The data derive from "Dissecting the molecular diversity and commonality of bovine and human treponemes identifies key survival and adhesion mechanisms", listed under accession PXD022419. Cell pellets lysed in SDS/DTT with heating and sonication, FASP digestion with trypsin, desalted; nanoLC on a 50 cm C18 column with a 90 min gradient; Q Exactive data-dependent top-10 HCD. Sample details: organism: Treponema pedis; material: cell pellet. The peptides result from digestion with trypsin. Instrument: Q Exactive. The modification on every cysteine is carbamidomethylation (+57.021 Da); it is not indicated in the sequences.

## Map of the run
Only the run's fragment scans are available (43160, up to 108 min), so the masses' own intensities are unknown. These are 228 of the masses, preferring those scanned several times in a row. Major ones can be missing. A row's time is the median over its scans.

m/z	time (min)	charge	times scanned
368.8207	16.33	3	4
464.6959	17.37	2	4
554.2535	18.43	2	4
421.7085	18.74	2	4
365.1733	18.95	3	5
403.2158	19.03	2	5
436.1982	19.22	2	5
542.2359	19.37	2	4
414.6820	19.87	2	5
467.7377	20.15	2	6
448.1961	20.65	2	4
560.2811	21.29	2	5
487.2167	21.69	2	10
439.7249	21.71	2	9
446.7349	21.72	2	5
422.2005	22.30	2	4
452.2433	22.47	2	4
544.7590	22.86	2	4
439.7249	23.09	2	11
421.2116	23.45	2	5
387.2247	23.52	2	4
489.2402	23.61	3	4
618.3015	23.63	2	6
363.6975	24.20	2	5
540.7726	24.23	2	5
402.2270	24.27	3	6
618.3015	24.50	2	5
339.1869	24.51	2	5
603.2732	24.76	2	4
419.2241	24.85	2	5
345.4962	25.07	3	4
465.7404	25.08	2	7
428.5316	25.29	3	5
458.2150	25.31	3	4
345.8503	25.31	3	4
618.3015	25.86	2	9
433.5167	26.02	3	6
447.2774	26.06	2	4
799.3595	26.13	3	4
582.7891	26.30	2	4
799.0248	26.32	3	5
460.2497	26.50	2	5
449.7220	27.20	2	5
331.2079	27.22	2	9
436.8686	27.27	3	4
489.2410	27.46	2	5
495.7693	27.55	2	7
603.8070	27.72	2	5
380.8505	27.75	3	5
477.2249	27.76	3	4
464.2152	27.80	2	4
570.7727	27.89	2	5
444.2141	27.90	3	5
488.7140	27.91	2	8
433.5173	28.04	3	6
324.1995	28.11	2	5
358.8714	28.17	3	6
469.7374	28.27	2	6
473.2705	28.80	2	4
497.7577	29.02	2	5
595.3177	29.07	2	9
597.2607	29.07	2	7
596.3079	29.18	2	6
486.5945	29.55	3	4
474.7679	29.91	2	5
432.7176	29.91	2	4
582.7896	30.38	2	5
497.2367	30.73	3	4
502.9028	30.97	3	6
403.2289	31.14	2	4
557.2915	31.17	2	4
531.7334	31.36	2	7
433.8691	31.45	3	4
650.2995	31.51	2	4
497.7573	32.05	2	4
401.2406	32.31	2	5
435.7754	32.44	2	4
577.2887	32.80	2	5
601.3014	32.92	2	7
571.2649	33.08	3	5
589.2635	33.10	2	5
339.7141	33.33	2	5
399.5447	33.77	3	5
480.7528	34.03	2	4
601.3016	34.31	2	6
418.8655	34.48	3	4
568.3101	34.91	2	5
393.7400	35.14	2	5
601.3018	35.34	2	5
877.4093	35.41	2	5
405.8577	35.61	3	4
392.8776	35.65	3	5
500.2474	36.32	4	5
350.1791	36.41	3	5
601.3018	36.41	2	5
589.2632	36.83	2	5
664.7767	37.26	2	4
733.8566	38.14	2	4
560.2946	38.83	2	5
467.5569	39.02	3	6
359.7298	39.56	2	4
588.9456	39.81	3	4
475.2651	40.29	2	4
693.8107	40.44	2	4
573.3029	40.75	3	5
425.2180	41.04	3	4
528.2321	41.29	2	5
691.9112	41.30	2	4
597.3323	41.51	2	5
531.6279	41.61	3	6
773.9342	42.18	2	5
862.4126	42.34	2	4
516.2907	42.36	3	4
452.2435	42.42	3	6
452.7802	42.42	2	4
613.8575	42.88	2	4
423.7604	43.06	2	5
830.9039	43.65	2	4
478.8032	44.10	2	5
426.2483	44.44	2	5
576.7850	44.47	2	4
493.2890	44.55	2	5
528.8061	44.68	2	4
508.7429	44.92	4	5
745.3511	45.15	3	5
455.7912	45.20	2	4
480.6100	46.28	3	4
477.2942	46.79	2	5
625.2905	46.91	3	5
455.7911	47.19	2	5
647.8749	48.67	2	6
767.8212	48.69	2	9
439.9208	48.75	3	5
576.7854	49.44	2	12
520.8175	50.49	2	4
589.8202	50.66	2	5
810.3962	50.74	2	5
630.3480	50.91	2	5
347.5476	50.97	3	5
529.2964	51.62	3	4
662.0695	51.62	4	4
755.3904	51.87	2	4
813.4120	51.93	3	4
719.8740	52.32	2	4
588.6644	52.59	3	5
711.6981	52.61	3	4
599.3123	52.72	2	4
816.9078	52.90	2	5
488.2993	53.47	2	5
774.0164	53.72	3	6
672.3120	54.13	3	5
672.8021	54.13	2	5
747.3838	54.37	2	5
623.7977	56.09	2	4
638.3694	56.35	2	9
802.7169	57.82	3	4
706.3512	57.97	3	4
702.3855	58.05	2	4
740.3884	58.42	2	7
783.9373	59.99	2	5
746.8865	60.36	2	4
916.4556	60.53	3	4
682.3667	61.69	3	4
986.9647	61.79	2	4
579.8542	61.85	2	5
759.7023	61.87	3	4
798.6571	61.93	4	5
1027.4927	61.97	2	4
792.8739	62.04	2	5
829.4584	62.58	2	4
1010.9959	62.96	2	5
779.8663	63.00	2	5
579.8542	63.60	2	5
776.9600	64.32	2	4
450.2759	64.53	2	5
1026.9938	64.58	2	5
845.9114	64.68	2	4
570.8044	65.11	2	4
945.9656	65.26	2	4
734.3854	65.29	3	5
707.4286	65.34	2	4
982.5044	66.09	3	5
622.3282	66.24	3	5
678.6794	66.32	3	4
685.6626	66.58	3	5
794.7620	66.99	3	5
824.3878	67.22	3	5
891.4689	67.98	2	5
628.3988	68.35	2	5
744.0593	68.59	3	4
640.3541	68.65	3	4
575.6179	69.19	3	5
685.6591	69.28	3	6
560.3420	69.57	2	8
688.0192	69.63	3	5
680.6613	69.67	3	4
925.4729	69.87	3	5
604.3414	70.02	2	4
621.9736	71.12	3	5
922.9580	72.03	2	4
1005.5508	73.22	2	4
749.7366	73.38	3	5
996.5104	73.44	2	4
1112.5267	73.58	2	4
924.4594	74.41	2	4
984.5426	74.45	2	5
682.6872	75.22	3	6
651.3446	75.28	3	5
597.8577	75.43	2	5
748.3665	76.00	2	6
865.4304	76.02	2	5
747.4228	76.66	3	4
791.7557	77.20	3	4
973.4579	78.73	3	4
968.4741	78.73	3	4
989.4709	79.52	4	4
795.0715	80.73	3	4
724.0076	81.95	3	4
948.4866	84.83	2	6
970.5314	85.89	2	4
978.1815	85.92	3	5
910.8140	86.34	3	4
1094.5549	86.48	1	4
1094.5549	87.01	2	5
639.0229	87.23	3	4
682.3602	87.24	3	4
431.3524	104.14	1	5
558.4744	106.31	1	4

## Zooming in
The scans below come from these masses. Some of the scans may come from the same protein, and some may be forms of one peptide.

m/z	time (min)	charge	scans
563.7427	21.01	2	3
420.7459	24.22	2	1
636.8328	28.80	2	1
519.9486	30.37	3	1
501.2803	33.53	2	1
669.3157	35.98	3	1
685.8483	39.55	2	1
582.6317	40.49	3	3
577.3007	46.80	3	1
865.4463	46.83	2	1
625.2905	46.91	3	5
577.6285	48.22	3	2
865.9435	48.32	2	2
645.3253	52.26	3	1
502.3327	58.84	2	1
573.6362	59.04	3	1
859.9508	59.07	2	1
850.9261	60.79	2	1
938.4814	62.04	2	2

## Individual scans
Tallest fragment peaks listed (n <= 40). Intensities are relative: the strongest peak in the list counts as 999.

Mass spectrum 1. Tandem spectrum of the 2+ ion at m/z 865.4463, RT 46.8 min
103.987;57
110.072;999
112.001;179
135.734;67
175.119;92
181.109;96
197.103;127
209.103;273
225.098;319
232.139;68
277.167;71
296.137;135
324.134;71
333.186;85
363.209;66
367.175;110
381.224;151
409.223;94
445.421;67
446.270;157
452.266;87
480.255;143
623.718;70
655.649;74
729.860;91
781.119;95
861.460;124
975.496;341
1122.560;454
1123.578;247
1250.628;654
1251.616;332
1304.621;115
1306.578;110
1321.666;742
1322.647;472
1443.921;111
What each peak is: 175.119 [y_1 +R], 232.139 [y_2 +G], 333.186 [y_3 +T], 446.270 [y_4 +L], 861.460 [y_8], 975.496 [y_9 +N], 1122.560 [y_10 +F], 1250.628 [y_11 +Q], 1321.666 [y_12 +A], 729.860 [y_13^2 +H], 409.223 [b_4], 480.255 [b_5 +A], 1304.621 [y_12-NH3], 381.224 [a_4], 181.109 [internal-HA-CO], 197.103 [internal-SH-CO], 209.103 [internal-HA], 225.098 [internal-SH], 296.137 [internal-ASH], 110.072 [imm H]
Putative IDs:
* IASHAQFNGMNLLTGR (prob. 50%)
* IASHAQFNGMNILTGR (prob. 50%)
Source protein: Flagellin (HMPREF9195_00385, A0AA87NND2, Treponema medium)

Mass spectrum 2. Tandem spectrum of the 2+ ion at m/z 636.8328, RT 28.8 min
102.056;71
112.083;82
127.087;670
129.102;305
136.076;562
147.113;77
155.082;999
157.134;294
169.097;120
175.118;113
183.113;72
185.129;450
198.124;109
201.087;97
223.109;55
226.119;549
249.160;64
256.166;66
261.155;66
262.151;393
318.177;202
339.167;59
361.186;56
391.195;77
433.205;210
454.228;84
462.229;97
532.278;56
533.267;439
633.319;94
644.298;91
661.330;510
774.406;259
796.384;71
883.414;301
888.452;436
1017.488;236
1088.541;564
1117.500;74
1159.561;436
What each peak is: 175.118 [y_1 +R], 262.151 [y_2 +S], 391.195 [y_3 +E], 462.229 [y_4 +A], 533.267 [y_5 +A], 661.330 [y_6 +Q], 774.406 [y_7 +L], 888.452 [y_8 +N], 1017.488 [y_9 +E], 1088.541 [y_10 +A], 1159.561 [y_11 +A], 185.129 [b_2 +IA], 256.166 [b_3 +A], 644.298 [y_6-NH3], 157.134 [a_2], 201.087 [internal-AE], 102.056 [imm E]
Putative IDs:
* IAAENLQAAESR (prob. 99%)
Source protein: Flagellin (HMPREF9195_00385, A0AA87NND2, Treponema medium)

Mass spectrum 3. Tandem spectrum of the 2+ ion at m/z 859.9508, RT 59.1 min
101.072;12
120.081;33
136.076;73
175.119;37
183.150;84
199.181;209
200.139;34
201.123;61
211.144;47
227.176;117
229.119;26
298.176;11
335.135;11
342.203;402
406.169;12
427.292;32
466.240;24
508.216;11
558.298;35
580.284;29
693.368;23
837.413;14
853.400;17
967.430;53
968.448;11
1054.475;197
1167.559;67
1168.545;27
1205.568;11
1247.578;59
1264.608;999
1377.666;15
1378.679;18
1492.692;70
What each peak is: 175.119 [y_1 +R], 466.240 [y_4 +SGF], 580.284 [y_5 +N], 693.368 [y_6 +I], 853.400 [y_7 +C], 1054.475 [y_9 +SN], 1167.559 [y_10 +L], 1264.608 [y_11 +P], 227.176 [b_2 +II], 342.203 [b_3 +D], 1247.578 [y_11-NH3], 199.181 [a_2], 183.150 [internal-IP-CO], 201.123 [internal-LS], 211.144 [internal-IP], 229.119 [internal-ID], 298.176 [internal-PLS], 120.081 [imm F]
Putative IDs:
* IIDIPLSNCINSGFR (prob. 99%)
Source protein: Glucose-1-phosphate adenylyltransferase (glgC, S6A0Z5, Treponema pedis)

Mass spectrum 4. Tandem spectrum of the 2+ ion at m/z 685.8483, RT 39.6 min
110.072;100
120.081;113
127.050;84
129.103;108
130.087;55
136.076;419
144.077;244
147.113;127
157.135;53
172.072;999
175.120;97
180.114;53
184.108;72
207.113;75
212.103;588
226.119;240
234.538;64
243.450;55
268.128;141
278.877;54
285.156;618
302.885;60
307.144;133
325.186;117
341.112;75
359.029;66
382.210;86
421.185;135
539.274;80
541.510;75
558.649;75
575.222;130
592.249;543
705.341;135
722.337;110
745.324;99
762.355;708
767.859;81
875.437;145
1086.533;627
What each peak is: 147.113 [y_1 +K], 307.144 [y_2 +C], 421.185 [y_3 +N], 592.249 [y_5 +GN], 705.341 [y_6 +I], 762.355 [y_7 +G], 875.437 [y_8 +I], 1086.533 [y_10 +PN], 172.072 [b_2 +NG], 285.156 [b_3 +L], 382.210 [b_4 +P], 129.103 [y_1-H2O], 130.087 [y_1-NH3], 575.222 [y_5-NH3], 745.324 [y_7-NH3], 268.128 [b_3-NH3], 144.077 [a_2], 184.108 [internal-PN-CO], 212.103 [internal-PN], 325.186 [internal-LPN]
Putative IDs:
* NGLPNIGIGNNCK (prob. 99%)
Source protein: Glucose-1-phosphate adenylyltransferase (glgC, S6A0Z5, Treponema pedis)

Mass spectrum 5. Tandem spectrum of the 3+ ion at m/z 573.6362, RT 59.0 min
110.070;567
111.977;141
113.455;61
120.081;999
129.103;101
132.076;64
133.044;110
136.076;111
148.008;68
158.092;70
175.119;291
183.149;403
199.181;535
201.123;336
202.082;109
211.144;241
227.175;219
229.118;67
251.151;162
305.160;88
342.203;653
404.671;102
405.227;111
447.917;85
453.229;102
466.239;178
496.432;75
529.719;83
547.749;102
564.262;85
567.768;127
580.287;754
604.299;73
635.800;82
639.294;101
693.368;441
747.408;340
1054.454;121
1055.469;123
Same neutral mass as scan 3, at another charge and at about the same time. Shared peaks include scan 3's b_2, b_3, y_1, y_4, y_5 and y_6.
What each peak is: 175.119 [y_1 +R], 466.239 [y_4 +SGF], 580.287 [y_5 +N], 693.368 [y_6 +I], 227.175 [b_2 +II], 342.203 [b_3 +D], 158.092 [y_1-NH3], 305.160 [y_2-NH3], 199.181 [a_2], 183.149 [internal-IP-CO], 201.123 [internal-LS], 202.082 [internal-SN], 211.144 [internal-IP], 229.118 [internal-ID], 120.081 [imm F], 133.044 [imm C(cam)]
Putative IDs:
* IIDIPLSNCINSGFR (prob. 99%)
Source protein: Glucose-1-phosphate adenylyltransferase (glgC, S6A0Z5, Treponema pedis)

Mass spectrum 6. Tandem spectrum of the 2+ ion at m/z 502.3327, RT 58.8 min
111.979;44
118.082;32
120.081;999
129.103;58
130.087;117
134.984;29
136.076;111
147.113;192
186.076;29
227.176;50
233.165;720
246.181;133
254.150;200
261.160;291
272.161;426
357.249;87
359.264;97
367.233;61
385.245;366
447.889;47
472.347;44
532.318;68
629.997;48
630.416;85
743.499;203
What each peak is: 147.113 [y_1 +K], 246.181 [y_2 +V], 359.264 [y_3 +L], 472.347 [y_4 +I], 630.416 [y_6 +SA], 743.499 [y_7 +L], 261.160 [b_2 +IF], 532.318 [b_5 +LSA], 129.103 [y_1-H2O], 130.087 [y_1-NH3], 233.165 [a_2], 227.176 [internal-IL], 254.150 [internal-LSA-H2O], 272.161 [internal-LSA], 385.245 [internal-LSAI], 120.081 [imm F]
Putative IDs:
* IFLSAILVK (prob. 99%)
Source protein: Na(+)-translocating NADH-quinone reductase, E subunit (nqrE, S5ZU30, Treponema pedis)

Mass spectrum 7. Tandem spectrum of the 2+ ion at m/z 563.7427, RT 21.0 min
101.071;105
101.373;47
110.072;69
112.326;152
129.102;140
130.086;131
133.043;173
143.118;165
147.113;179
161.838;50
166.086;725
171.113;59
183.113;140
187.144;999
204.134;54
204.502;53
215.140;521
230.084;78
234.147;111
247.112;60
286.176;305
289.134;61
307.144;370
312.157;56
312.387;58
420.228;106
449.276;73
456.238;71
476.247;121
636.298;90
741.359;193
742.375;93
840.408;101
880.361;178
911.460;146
What each peak is: 147.113 [y_1 +K], 234.147 [y_2 +S], 880.361 [y_7], 247.112 [b_2 +VM(ox)], 129.102 [y_1-H2O], 130.086 [y_1-NH3], 183.113 [b_2-CH4SO], 312.157 [b_3-CH4SO], 133.043 [imm C(cam)]
Putative IDs:
* VM(ox)EECLDSK (prob. 65%)
Source protein: Glucose-1-phosphate adenylyltransferase (glgC, S6A0Z5, Treponema pedis), if the peptide is right

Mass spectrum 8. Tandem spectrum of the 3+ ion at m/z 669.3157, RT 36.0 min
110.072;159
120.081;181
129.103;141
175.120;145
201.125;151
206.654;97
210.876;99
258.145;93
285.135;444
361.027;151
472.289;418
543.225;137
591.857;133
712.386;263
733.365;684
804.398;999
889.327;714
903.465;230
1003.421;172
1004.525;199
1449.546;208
What each peak is: 175.120 [y_1 +R], 472.289 [y_4 +PVT], 733.365 [y_6 +CT], 804.398 [y_7 +A], 903.465 [y_8 +V], 1004.525 [y_9 +T], 285.135 [b_2 +FH], 543.225 [b_4 +EE], 889.327 [b_8], 201.125 [internal-TV], 110.072 [imm H], 120.081 [imm F]
Putative IDs:
* FHEESGSDITVACTPVTR (prob. 99%)
Source protein: Glucose-1-phosphate adenylyltransferase (glgC, S6A0Z5, Treponema pedis)

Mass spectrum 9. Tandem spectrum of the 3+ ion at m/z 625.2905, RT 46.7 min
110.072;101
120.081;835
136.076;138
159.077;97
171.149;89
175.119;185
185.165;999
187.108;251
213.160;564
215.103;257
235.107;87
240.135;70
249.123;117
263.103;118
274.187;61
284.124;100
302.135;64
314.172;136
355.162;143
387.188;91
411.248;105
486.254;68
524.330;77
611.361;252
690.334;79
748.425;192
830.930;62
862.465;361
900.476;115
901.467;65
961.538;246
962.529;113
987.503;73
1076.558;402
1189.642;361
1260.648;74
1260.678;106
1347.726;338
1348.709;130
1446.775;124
What each peak is: 175.119 [y_1 +R], 690.334 [y_5], 900.476 [y_7 +PI], 987.503 [y_8 +S], 263.103 [b_2 +FD], 235.107 [a_2], 110.072 [imm H], 120.081 [imm F], 136.076 [imm Y]
Putative IDs:
* FDFYDAQSPIYTHNR (prob. 90%)
Source protein: Glucose-1-phosphate adenylyltransferase (glgC, S6A0Z5, Treponema pedis)
Likely also present: IVVDVSALDVNHSLHVR (3+), giving 213.160 [b_2], 274.187 [y_2], 411.248 [y_3], 524.330 [y_4], 611.361 [y_5], 748.425 [y_6], 862.465 [y_7], 961.538 [y_8], 1076.558 [y_9], 1189.642 [y_10], 1260.678 [y_11], 1446.775 [y_13]

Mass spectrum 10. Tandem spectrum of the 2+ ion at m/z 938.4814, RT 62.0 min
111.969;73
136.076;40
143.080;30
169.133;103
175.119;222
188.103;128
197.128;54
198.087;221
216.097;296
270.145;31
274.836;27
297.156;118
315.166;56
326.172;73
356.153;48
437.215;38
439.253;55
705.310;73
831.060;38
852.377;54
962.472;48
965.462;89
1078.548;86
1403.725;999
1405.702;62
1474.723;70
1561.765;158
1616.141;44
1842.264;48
What each peak is: 175.119 [y_1 +R], 705.310 [y_7], 852.377 [y_8 +F], 965.462 [y_9 +L], 1078.548 [y_10 +I], 1403.725 [y_13 +PVE], 1561.765 [y_15 +SA], 216.097 [b_2 +NT], 315.166 [b_3 +V], 198.087 [b_2-H2O], 297.156 [b_3-H2O], 188.103 [a_2], 169.133 [internal-PV-CO], 197.128 [internal-PV], 326.172 [internal-PVE], 439.253 [internal-PVEI]
Putative IDs:
* NTVSAPVEILFSGAEADR (prob. 90%)
Source protein: Tetratricopeptide repeat protein (TPE_1562, S5ZNB5, Treponema pedis)

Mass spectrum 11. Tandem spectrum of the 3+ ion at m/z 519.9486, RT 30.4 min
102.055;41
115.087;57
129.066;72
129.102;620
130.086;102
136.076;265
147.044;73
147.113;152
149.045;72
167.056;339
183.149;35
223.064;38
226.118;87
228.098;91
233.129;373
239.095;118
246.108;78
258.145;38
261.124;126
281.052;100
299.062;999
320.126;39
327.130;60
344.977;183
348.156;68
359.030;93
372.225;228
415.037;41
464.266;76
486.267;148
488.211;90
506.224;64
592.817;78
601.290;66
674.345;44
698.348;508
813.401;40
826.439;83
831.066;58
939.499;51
What each peak is: 147.113 [y_1 +K], 372.225 [y_3 +PQ], 486.267 [y_4 +N], 601.290 [y_5 +D], 698.348 [y_6 +P], 826.439 [y_7 +K], 592.817 [y_11^2], 674.345 [y_12^2 +Y], 129.102 [y_1-H2O], 130.086 [y_1-NH3], 258.145 [y_2-NH3], 183.149 [a_2], 228.098 [internal-SSA-H2O], 246.108 [internal-SSA], 327.130 [internal-PDN], 348.156 [internal-PYS], 506.224 [internal-PYSSA], 136.076 [imm Y]
Putative IDs:
* IPYSSAIKPDNPQK (prob. 99%)
Source protein: Glucose-1-phosphate adenylyltransferase (glgC, S6A0Z5, Treponema pedis)

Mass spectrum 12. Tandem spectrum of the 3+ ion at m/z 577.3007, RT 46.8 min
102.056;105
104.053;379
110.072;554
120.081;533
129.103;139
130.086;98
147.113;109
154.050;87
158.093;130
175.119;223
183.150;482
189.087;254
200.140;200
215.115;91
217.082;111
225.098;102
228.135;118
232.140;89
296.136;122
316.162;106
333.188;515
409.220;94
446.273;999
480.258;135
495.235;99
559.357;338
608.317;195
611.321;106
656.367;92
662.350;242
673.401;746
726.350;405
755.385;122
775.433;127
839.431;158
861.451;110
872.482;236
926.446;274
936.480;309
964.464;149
What each peak is: 175.119 [y_1 +R], 232.140 [y_2 +G], 333.188 [y_3 +T], 446.273 [y_4 +L], 559.357 [y_5 +L], 673.401 [y_6 +N], 409.220 [b_4], 480.258 [b_5 +A], 608.317 [b_6 +Q], 755.385 [b_7 +F], 926.446 [b_9 +NG], 158.093 [y_1-NH3], 215.115 [y_2-NH3], 316.162 [y_3-NH3], 656.367 [y_6-NH3], 200.140 [internal-NL-CO], 225.098 [internal-SH], 228.135 [internal-NL], 296.136 [internal-ASH], 104.053 [imm M], 110.072 [imm H], 120.081 [imm F]
Putative IDs:
* IASHAQFNGMNLLTGR (prob. 50%)
* IASHAQFNGMNILTGR (prob. 50%)
Source protein: Flagellin (HMPREF9195_00385, A0AA87NND2, Treponema medium)

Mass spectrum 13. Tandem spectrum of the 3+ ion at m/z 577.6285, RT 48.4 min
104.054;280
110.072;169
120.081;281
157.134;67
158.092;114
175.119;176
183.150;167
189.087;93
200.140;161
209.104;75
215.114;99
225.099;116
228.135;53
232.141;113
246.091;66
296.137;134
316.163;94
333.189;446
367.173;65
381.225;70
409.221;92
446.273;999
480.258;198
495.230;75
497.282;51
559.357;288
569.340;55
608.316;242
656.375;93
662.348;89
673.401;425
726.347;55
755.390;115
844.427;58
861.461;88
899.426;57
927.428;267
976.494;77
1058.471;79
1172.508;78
What each peak is: 175.119 [y_1 +R], 232.141 [y_2 +G], 333.189 [y_3 +T], 446.273 [y_4 +L], 559.357 [y_5 +L], 673.401 [y_6 +N], 861.461 [y_8 +GM], 976.494 [y_9 +N(deam)], 409.221 [b_4], 480.258 [b_5 +A], 608.316 [b_6 +Q], 755.390 [b_7 +F], 927.428 [b_9 +N(deam)G], 1058.471 [b_10 +M], 1172.508 [b_11 +N], 158.092 [y_1-NH3], 215.114 [y_2-NH3], 316.163 [y_3-NH3], 656.375 [y_6-NH3], 844.427 [y_8-NH3], 157.134 [a_2], 381.225 [a_4], 200.140 [internal-NL-CO], 209.104 [internal-HA], 225.099 [internal-SH], 228.135 [internal-NL], 246.091 [internal-MN], 296.137 [internal-ASH], 367.173 [internal-ASHA], 104.054 [imm M], 110.072 [imm H], 120.081 [imm F]
Putative IDs:
* IASHAQFN(deam)GMNLLTGR (prob. 50%)
* IASHAQFN(deam)GMNILTGR (prob. 50%)
Source protein: Flagellin (HMPREF9195_00385, A0AA87NND2, Treponema medium)

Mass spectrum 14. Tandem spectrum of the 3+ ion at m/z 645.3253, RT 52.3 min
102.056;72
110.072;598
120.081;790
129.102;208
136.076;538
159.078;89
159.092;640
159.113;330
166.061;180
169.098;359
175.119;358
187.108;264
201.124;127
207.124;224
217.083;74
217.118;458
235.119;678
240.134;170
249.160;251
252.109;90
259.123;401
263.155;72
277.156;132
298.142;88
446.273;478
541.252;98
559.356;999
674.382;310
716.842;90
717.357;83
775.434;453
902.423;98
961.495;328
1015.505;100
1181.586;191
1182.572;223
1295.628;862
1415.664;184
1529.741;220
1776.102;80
What each peak is: 175.119 [y_1 +R], 446.273 [y_4 +GTI], 559.356 [y_5 +I], 674.382 [y_6 +D], 775.434 [y_7 +T], 961.495 [y_8 +W], 1181.586 [y_10 +GY], 1295.628 [y_11 +N], 716.842 [y_12^2 +H], 1529.741 [y_13 +P], 187.108 [b_2 +VS], 1415.664 [y_12-NH3], 169.098 [b_2-H2O], 240.134 [b_3-H2O], 159.113 [a_2], 159.078 [internal-SA], 207.124 [internal-PH-CO], 217.083 [internal-TD], 235.119 [internal-PH], 252.109 [internal-HN], 110.072 [imm H], 120.081 [imm F], 136.076 [imm Y], 159.092 [imm W]
Putative IDs:
* VSAFPHNGYWTDIGTIR (prob. 99%)
Source protein: Glucose-1-phosphate adenylyltransferase (glgC, S6A0Z5, Treponema pedis)

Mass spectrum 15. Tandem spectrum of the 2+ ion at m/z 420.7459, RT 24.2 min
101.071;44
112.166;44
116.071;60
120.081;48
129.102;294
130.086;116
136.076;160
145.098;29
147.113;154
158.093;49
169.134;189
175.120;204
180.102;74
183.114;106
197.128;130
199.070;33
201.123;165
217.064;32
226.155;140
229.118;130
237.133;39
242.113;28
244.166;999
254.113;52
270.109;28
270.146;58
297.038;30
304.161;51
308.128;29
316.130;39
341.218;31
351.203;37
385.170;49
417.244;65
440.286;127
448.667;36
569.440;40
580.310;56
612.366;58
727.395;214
What each peak is: 147.113 [y_1 +K], 244.166 [y_2 +P], 440.286 [y_4 +PV], 612.366 [y_6 +TA], 727.395 [y_7 +D], 229.118 [b_2 +ID], 129.102 [y_1-H2O], 130.086 [y_1-NH3], 226.155 [y_2-H2O], 201.123 [a_2], 169.134 [internal-PV-CO], 197.128 [internal-PV], 270.146 [internal-TAP], 385.170 [internal-DTAP]
Putative IDs:
* IDTAPVPK (prob. 99%)
Source protein: Na(+)-translocating NADH-quinone reductase, E subunit (nqrE, S5ZU30, Treponema pedis)

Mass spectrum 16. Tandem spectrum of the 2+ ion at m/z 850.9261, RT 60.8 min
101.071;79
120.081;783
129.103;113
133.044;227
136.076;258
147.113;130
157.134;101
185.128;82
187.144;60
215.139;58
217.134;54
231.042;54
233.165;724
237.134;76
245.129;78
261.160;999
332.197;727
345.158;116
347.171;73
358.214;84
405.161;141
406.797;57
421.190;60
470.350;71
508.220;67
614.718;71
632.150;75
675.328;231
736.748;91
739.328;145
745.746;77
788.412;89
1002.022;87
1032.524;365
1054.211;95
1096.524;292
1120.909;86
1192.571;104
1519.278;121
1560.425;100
What each peak is: 147.113 [y_1 +K], 739.328 [y_7], 1096.524 [y_10 +PFI], 261.160 [b_2 +FL], 332.197 [b_3 +A], 129.103 [y_1-H2O], 675.328 [y_7-CH4SO], 788.412 [y_8-CH4SO], 1192.571 [y_11-CH4SO], 233.165 [a_2], 157.134 [internal-LA-CO], 185.128 [internal-LA], 217.134 [internal-PF-CO], 245.129 [internal-PF], 345.158 [internal-ALC], 358.214 [internal-PFI], 405.161 [internal-CPF], 120.081 [imm F], 133.044 [imm C(cam)]
Putative IDs:
* FLALCPFIGM(ox)SSDVK (prob. 90%)
Source protein: Na(+)-translocating NADH-quinone reductase, E subunit (nqrE, S5ZU30, Treponema pedis)

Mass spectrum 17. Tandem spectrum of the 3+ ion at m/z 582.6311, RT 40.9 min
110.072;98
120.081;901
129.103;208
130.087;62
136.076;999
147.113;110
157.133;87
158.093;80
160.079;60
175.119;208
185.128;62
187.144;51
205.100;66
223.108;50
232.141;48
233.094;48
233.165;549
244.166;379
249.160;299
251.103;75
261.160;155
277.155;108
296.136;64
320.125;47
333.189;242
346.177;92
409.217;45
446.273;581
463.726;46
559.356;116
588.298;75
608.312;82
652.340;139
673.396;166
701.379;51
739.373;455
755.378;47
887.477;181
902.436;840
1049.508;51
What each peak is: 175.119 [y_1 +R], 232.141 [y_2 +G], 333.189 [y_3 +T], 446.273 [y_4 +L], 559.356 [y_5 +L], 673.396 [y_6 +N], 185.128 [b_2 +IA], 409.217 [b_4 +SH], 608.312 [b_6 +AQ], 755.378 [b_7 +F], 463.726 [b_9^2 +NG], 158.093 [y_1-NH3], 157.133 [a_2], 244.166 [a_3], 296.136 [internal-ASH], 110.072 [imm H], 120.081 [imm F]
Putative IDs:
* IASHAQFNGM(ox)NLLTGR (prob. 50%)
* IASHAQFNGM(ox)NILTGR (prob. 50%)
Source protein: Flagellin (HMPREF9195_00385, A0AA87NND2, Treponema medium)
Likely also present: LFYSSYVQR (2+), giving 261.160 [b_2], 652.340 [y_5], 739.373 [y_6], 902.436 [y_7], 1049.508 [y_8]

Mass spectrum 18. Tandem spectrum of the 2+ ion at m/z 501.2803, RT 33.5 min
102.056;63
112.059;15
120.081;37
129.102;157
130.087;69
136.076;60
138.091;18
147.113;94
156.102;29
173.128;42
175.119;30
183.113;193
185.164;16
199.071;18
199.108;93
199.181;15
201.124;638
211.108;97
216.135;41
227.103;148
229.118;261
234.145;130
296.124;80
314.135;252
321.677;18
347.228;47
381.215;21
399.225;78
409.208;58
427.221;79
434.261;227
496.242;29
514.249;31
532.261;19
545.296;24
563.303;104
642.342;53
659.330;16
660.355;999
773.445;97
What each peak is: 147.113 [y_1 +K], 234.145 [y_2 +S], 347.228 [y_3 +L], 434.261 [y_4 +S], 563.303 [y_5 +E], 660.355 [y_6 +P], 773.445 [y_7 +I], 229.118 [b_2 +EV], 129.102 [y_1-H2O], 130.087 [y_1-NH3], 216.135 [y_2-H2O], 545.296 [y_5-H2O], 642.342 [y_6-H2O], 321.677 [y_6-H2O^2], 211.108 [b_2-H2O], 102.056 [a_1], 201.124 [a_2], 199.108 [internal-PE-CO], 227.103 [internal-PE], 296.124 [internal-PES-H2O], 314.135 [internal-PES], 427.221 [internal-IPES], 514.249 [internal-PESLS]
Putative IDs:
* EVIPESLSK (prob. 99%)
Source protein: Glucose-1-phosphate adenylyltransferase (glgC, S6A0Z5, Treponema pedis)

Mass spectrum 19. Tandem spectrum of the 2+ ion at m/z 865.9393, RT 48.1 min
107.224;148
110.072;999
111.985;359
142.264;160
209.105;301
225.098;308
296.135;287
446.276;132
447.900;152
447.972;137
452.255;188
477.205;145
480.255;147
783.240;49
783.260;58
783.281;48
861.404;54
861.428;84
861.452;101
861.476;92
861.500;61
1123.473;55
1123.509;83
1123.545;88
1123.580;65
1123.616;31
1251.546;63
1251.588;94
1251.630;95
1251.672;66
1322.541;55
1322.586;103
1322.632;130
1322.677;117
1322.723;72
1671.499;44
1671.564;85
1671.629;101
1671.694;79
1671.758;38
What each peak is: 446.276 [y_4], 861.452 [y_8], 1123.545 [y_10 +FN(deam)], 1251.630 [y_11 +Q], 1322.632 [y_12 +A], 480.255 [b_5], 452.255 [a_5], 296.135 [internal-ASH], 110.072 [imm H]
Putative IDs:
* IASHAQFN(deam)GMNLLTGR (prob. 40%)
* IASHAQFN(deam)GMNILTGR (prob. 40%)
Source protein: Flagellin (HMPREF9195_00385, A0AA87NND2, Treponema medium), if the peptide is right

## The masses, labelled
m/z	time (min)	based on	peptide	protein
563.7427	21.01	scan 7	VM(ox)EECLDSK (uncertain)	glgC, if the peptide is right
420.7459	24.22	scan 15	IDTAPVPK	nqrE
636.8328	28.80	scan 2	IAAENLQAAESR	Flagellin (A0AA87NND2)
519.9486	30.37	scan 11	IPYSSAIKPDNPQK	glgC
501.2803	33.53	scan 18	EVIPESLSK	glgC
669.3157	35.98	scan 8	FHEESGSDITVACTPVTR	glgC
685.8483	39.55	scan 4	NGLPNIGIGNNCK	glgC
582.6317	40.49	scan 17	IASHAQFNGM(ox)NLLTGR (I or L uncertain)	Flagellin (A0AA87NND2)
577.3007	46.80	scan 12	IASHAQFNGMNLLTGR (I or L uncertain)	Flagellin (A0AA87NND2)
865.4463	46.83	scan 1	IASHAQFNGMNLLTGR (I or L uncertain)	Flagellin (A0AA87NND2)
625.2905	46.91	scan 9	FDFYDAQSPIYTHNR	glgC
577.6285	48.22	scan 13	IASHAQFN(deam)GMNLLTGR (I or L uncertain)	Flagellin (A0AA87NND2)
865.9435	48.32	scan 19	IASHAQFN(deam)GMNLLTGR (only a guess)	Flagellin (A0AA87NND2), if the peptide is right
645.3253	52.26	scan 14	VSAFPHNGYWTDIGTIR	glgC
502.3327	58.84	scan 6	IFLSAILVK	nqrE
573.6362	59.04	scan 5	IIDIPLSNCINSGFR	glgC
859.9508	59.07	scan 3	IIDIPLSNCINSGFR	glgC
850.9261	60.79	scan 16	FLALCPFIGM(ox)SSDVK	nqrE
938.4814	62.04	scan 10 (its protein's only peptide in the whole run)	NTVSAPVEILFSGAEADR	Tetratricopeptide repeat protein (S5ZNB5) (rests on one peptide)

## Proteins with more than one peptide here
- Scans 1, 2, 12, 13 and 17: 2 peptides of Flagellin (HMPREF9195_00385, A0AA87NND2, Treponema medium). These scans cover residues 124-139 and 232-243 of its 285 residues. Scan 19 may belong here too.
- Scans 3, 4, 5, 8, 9, 11, 14 and 18: 7 peptides of Glucose-1-phosphate adenylyltransferase (glgC, S6A0Z5, Treponema pedis). These scans cover residues 50-64, 151-168, 203-216, 246-254, 257-273, 289-303 and 371-383 of its 436 residues. Scan 7 may belong here too.
- Scans 6, 15 and 16: 3 peptides of Na(+)-translocating NADH-quinone reductase, E subunit (nqrE, S5ZU30, Treponema pedis). These scans cover residues 10-18, 25-39 and 160-167 of its 193 residues.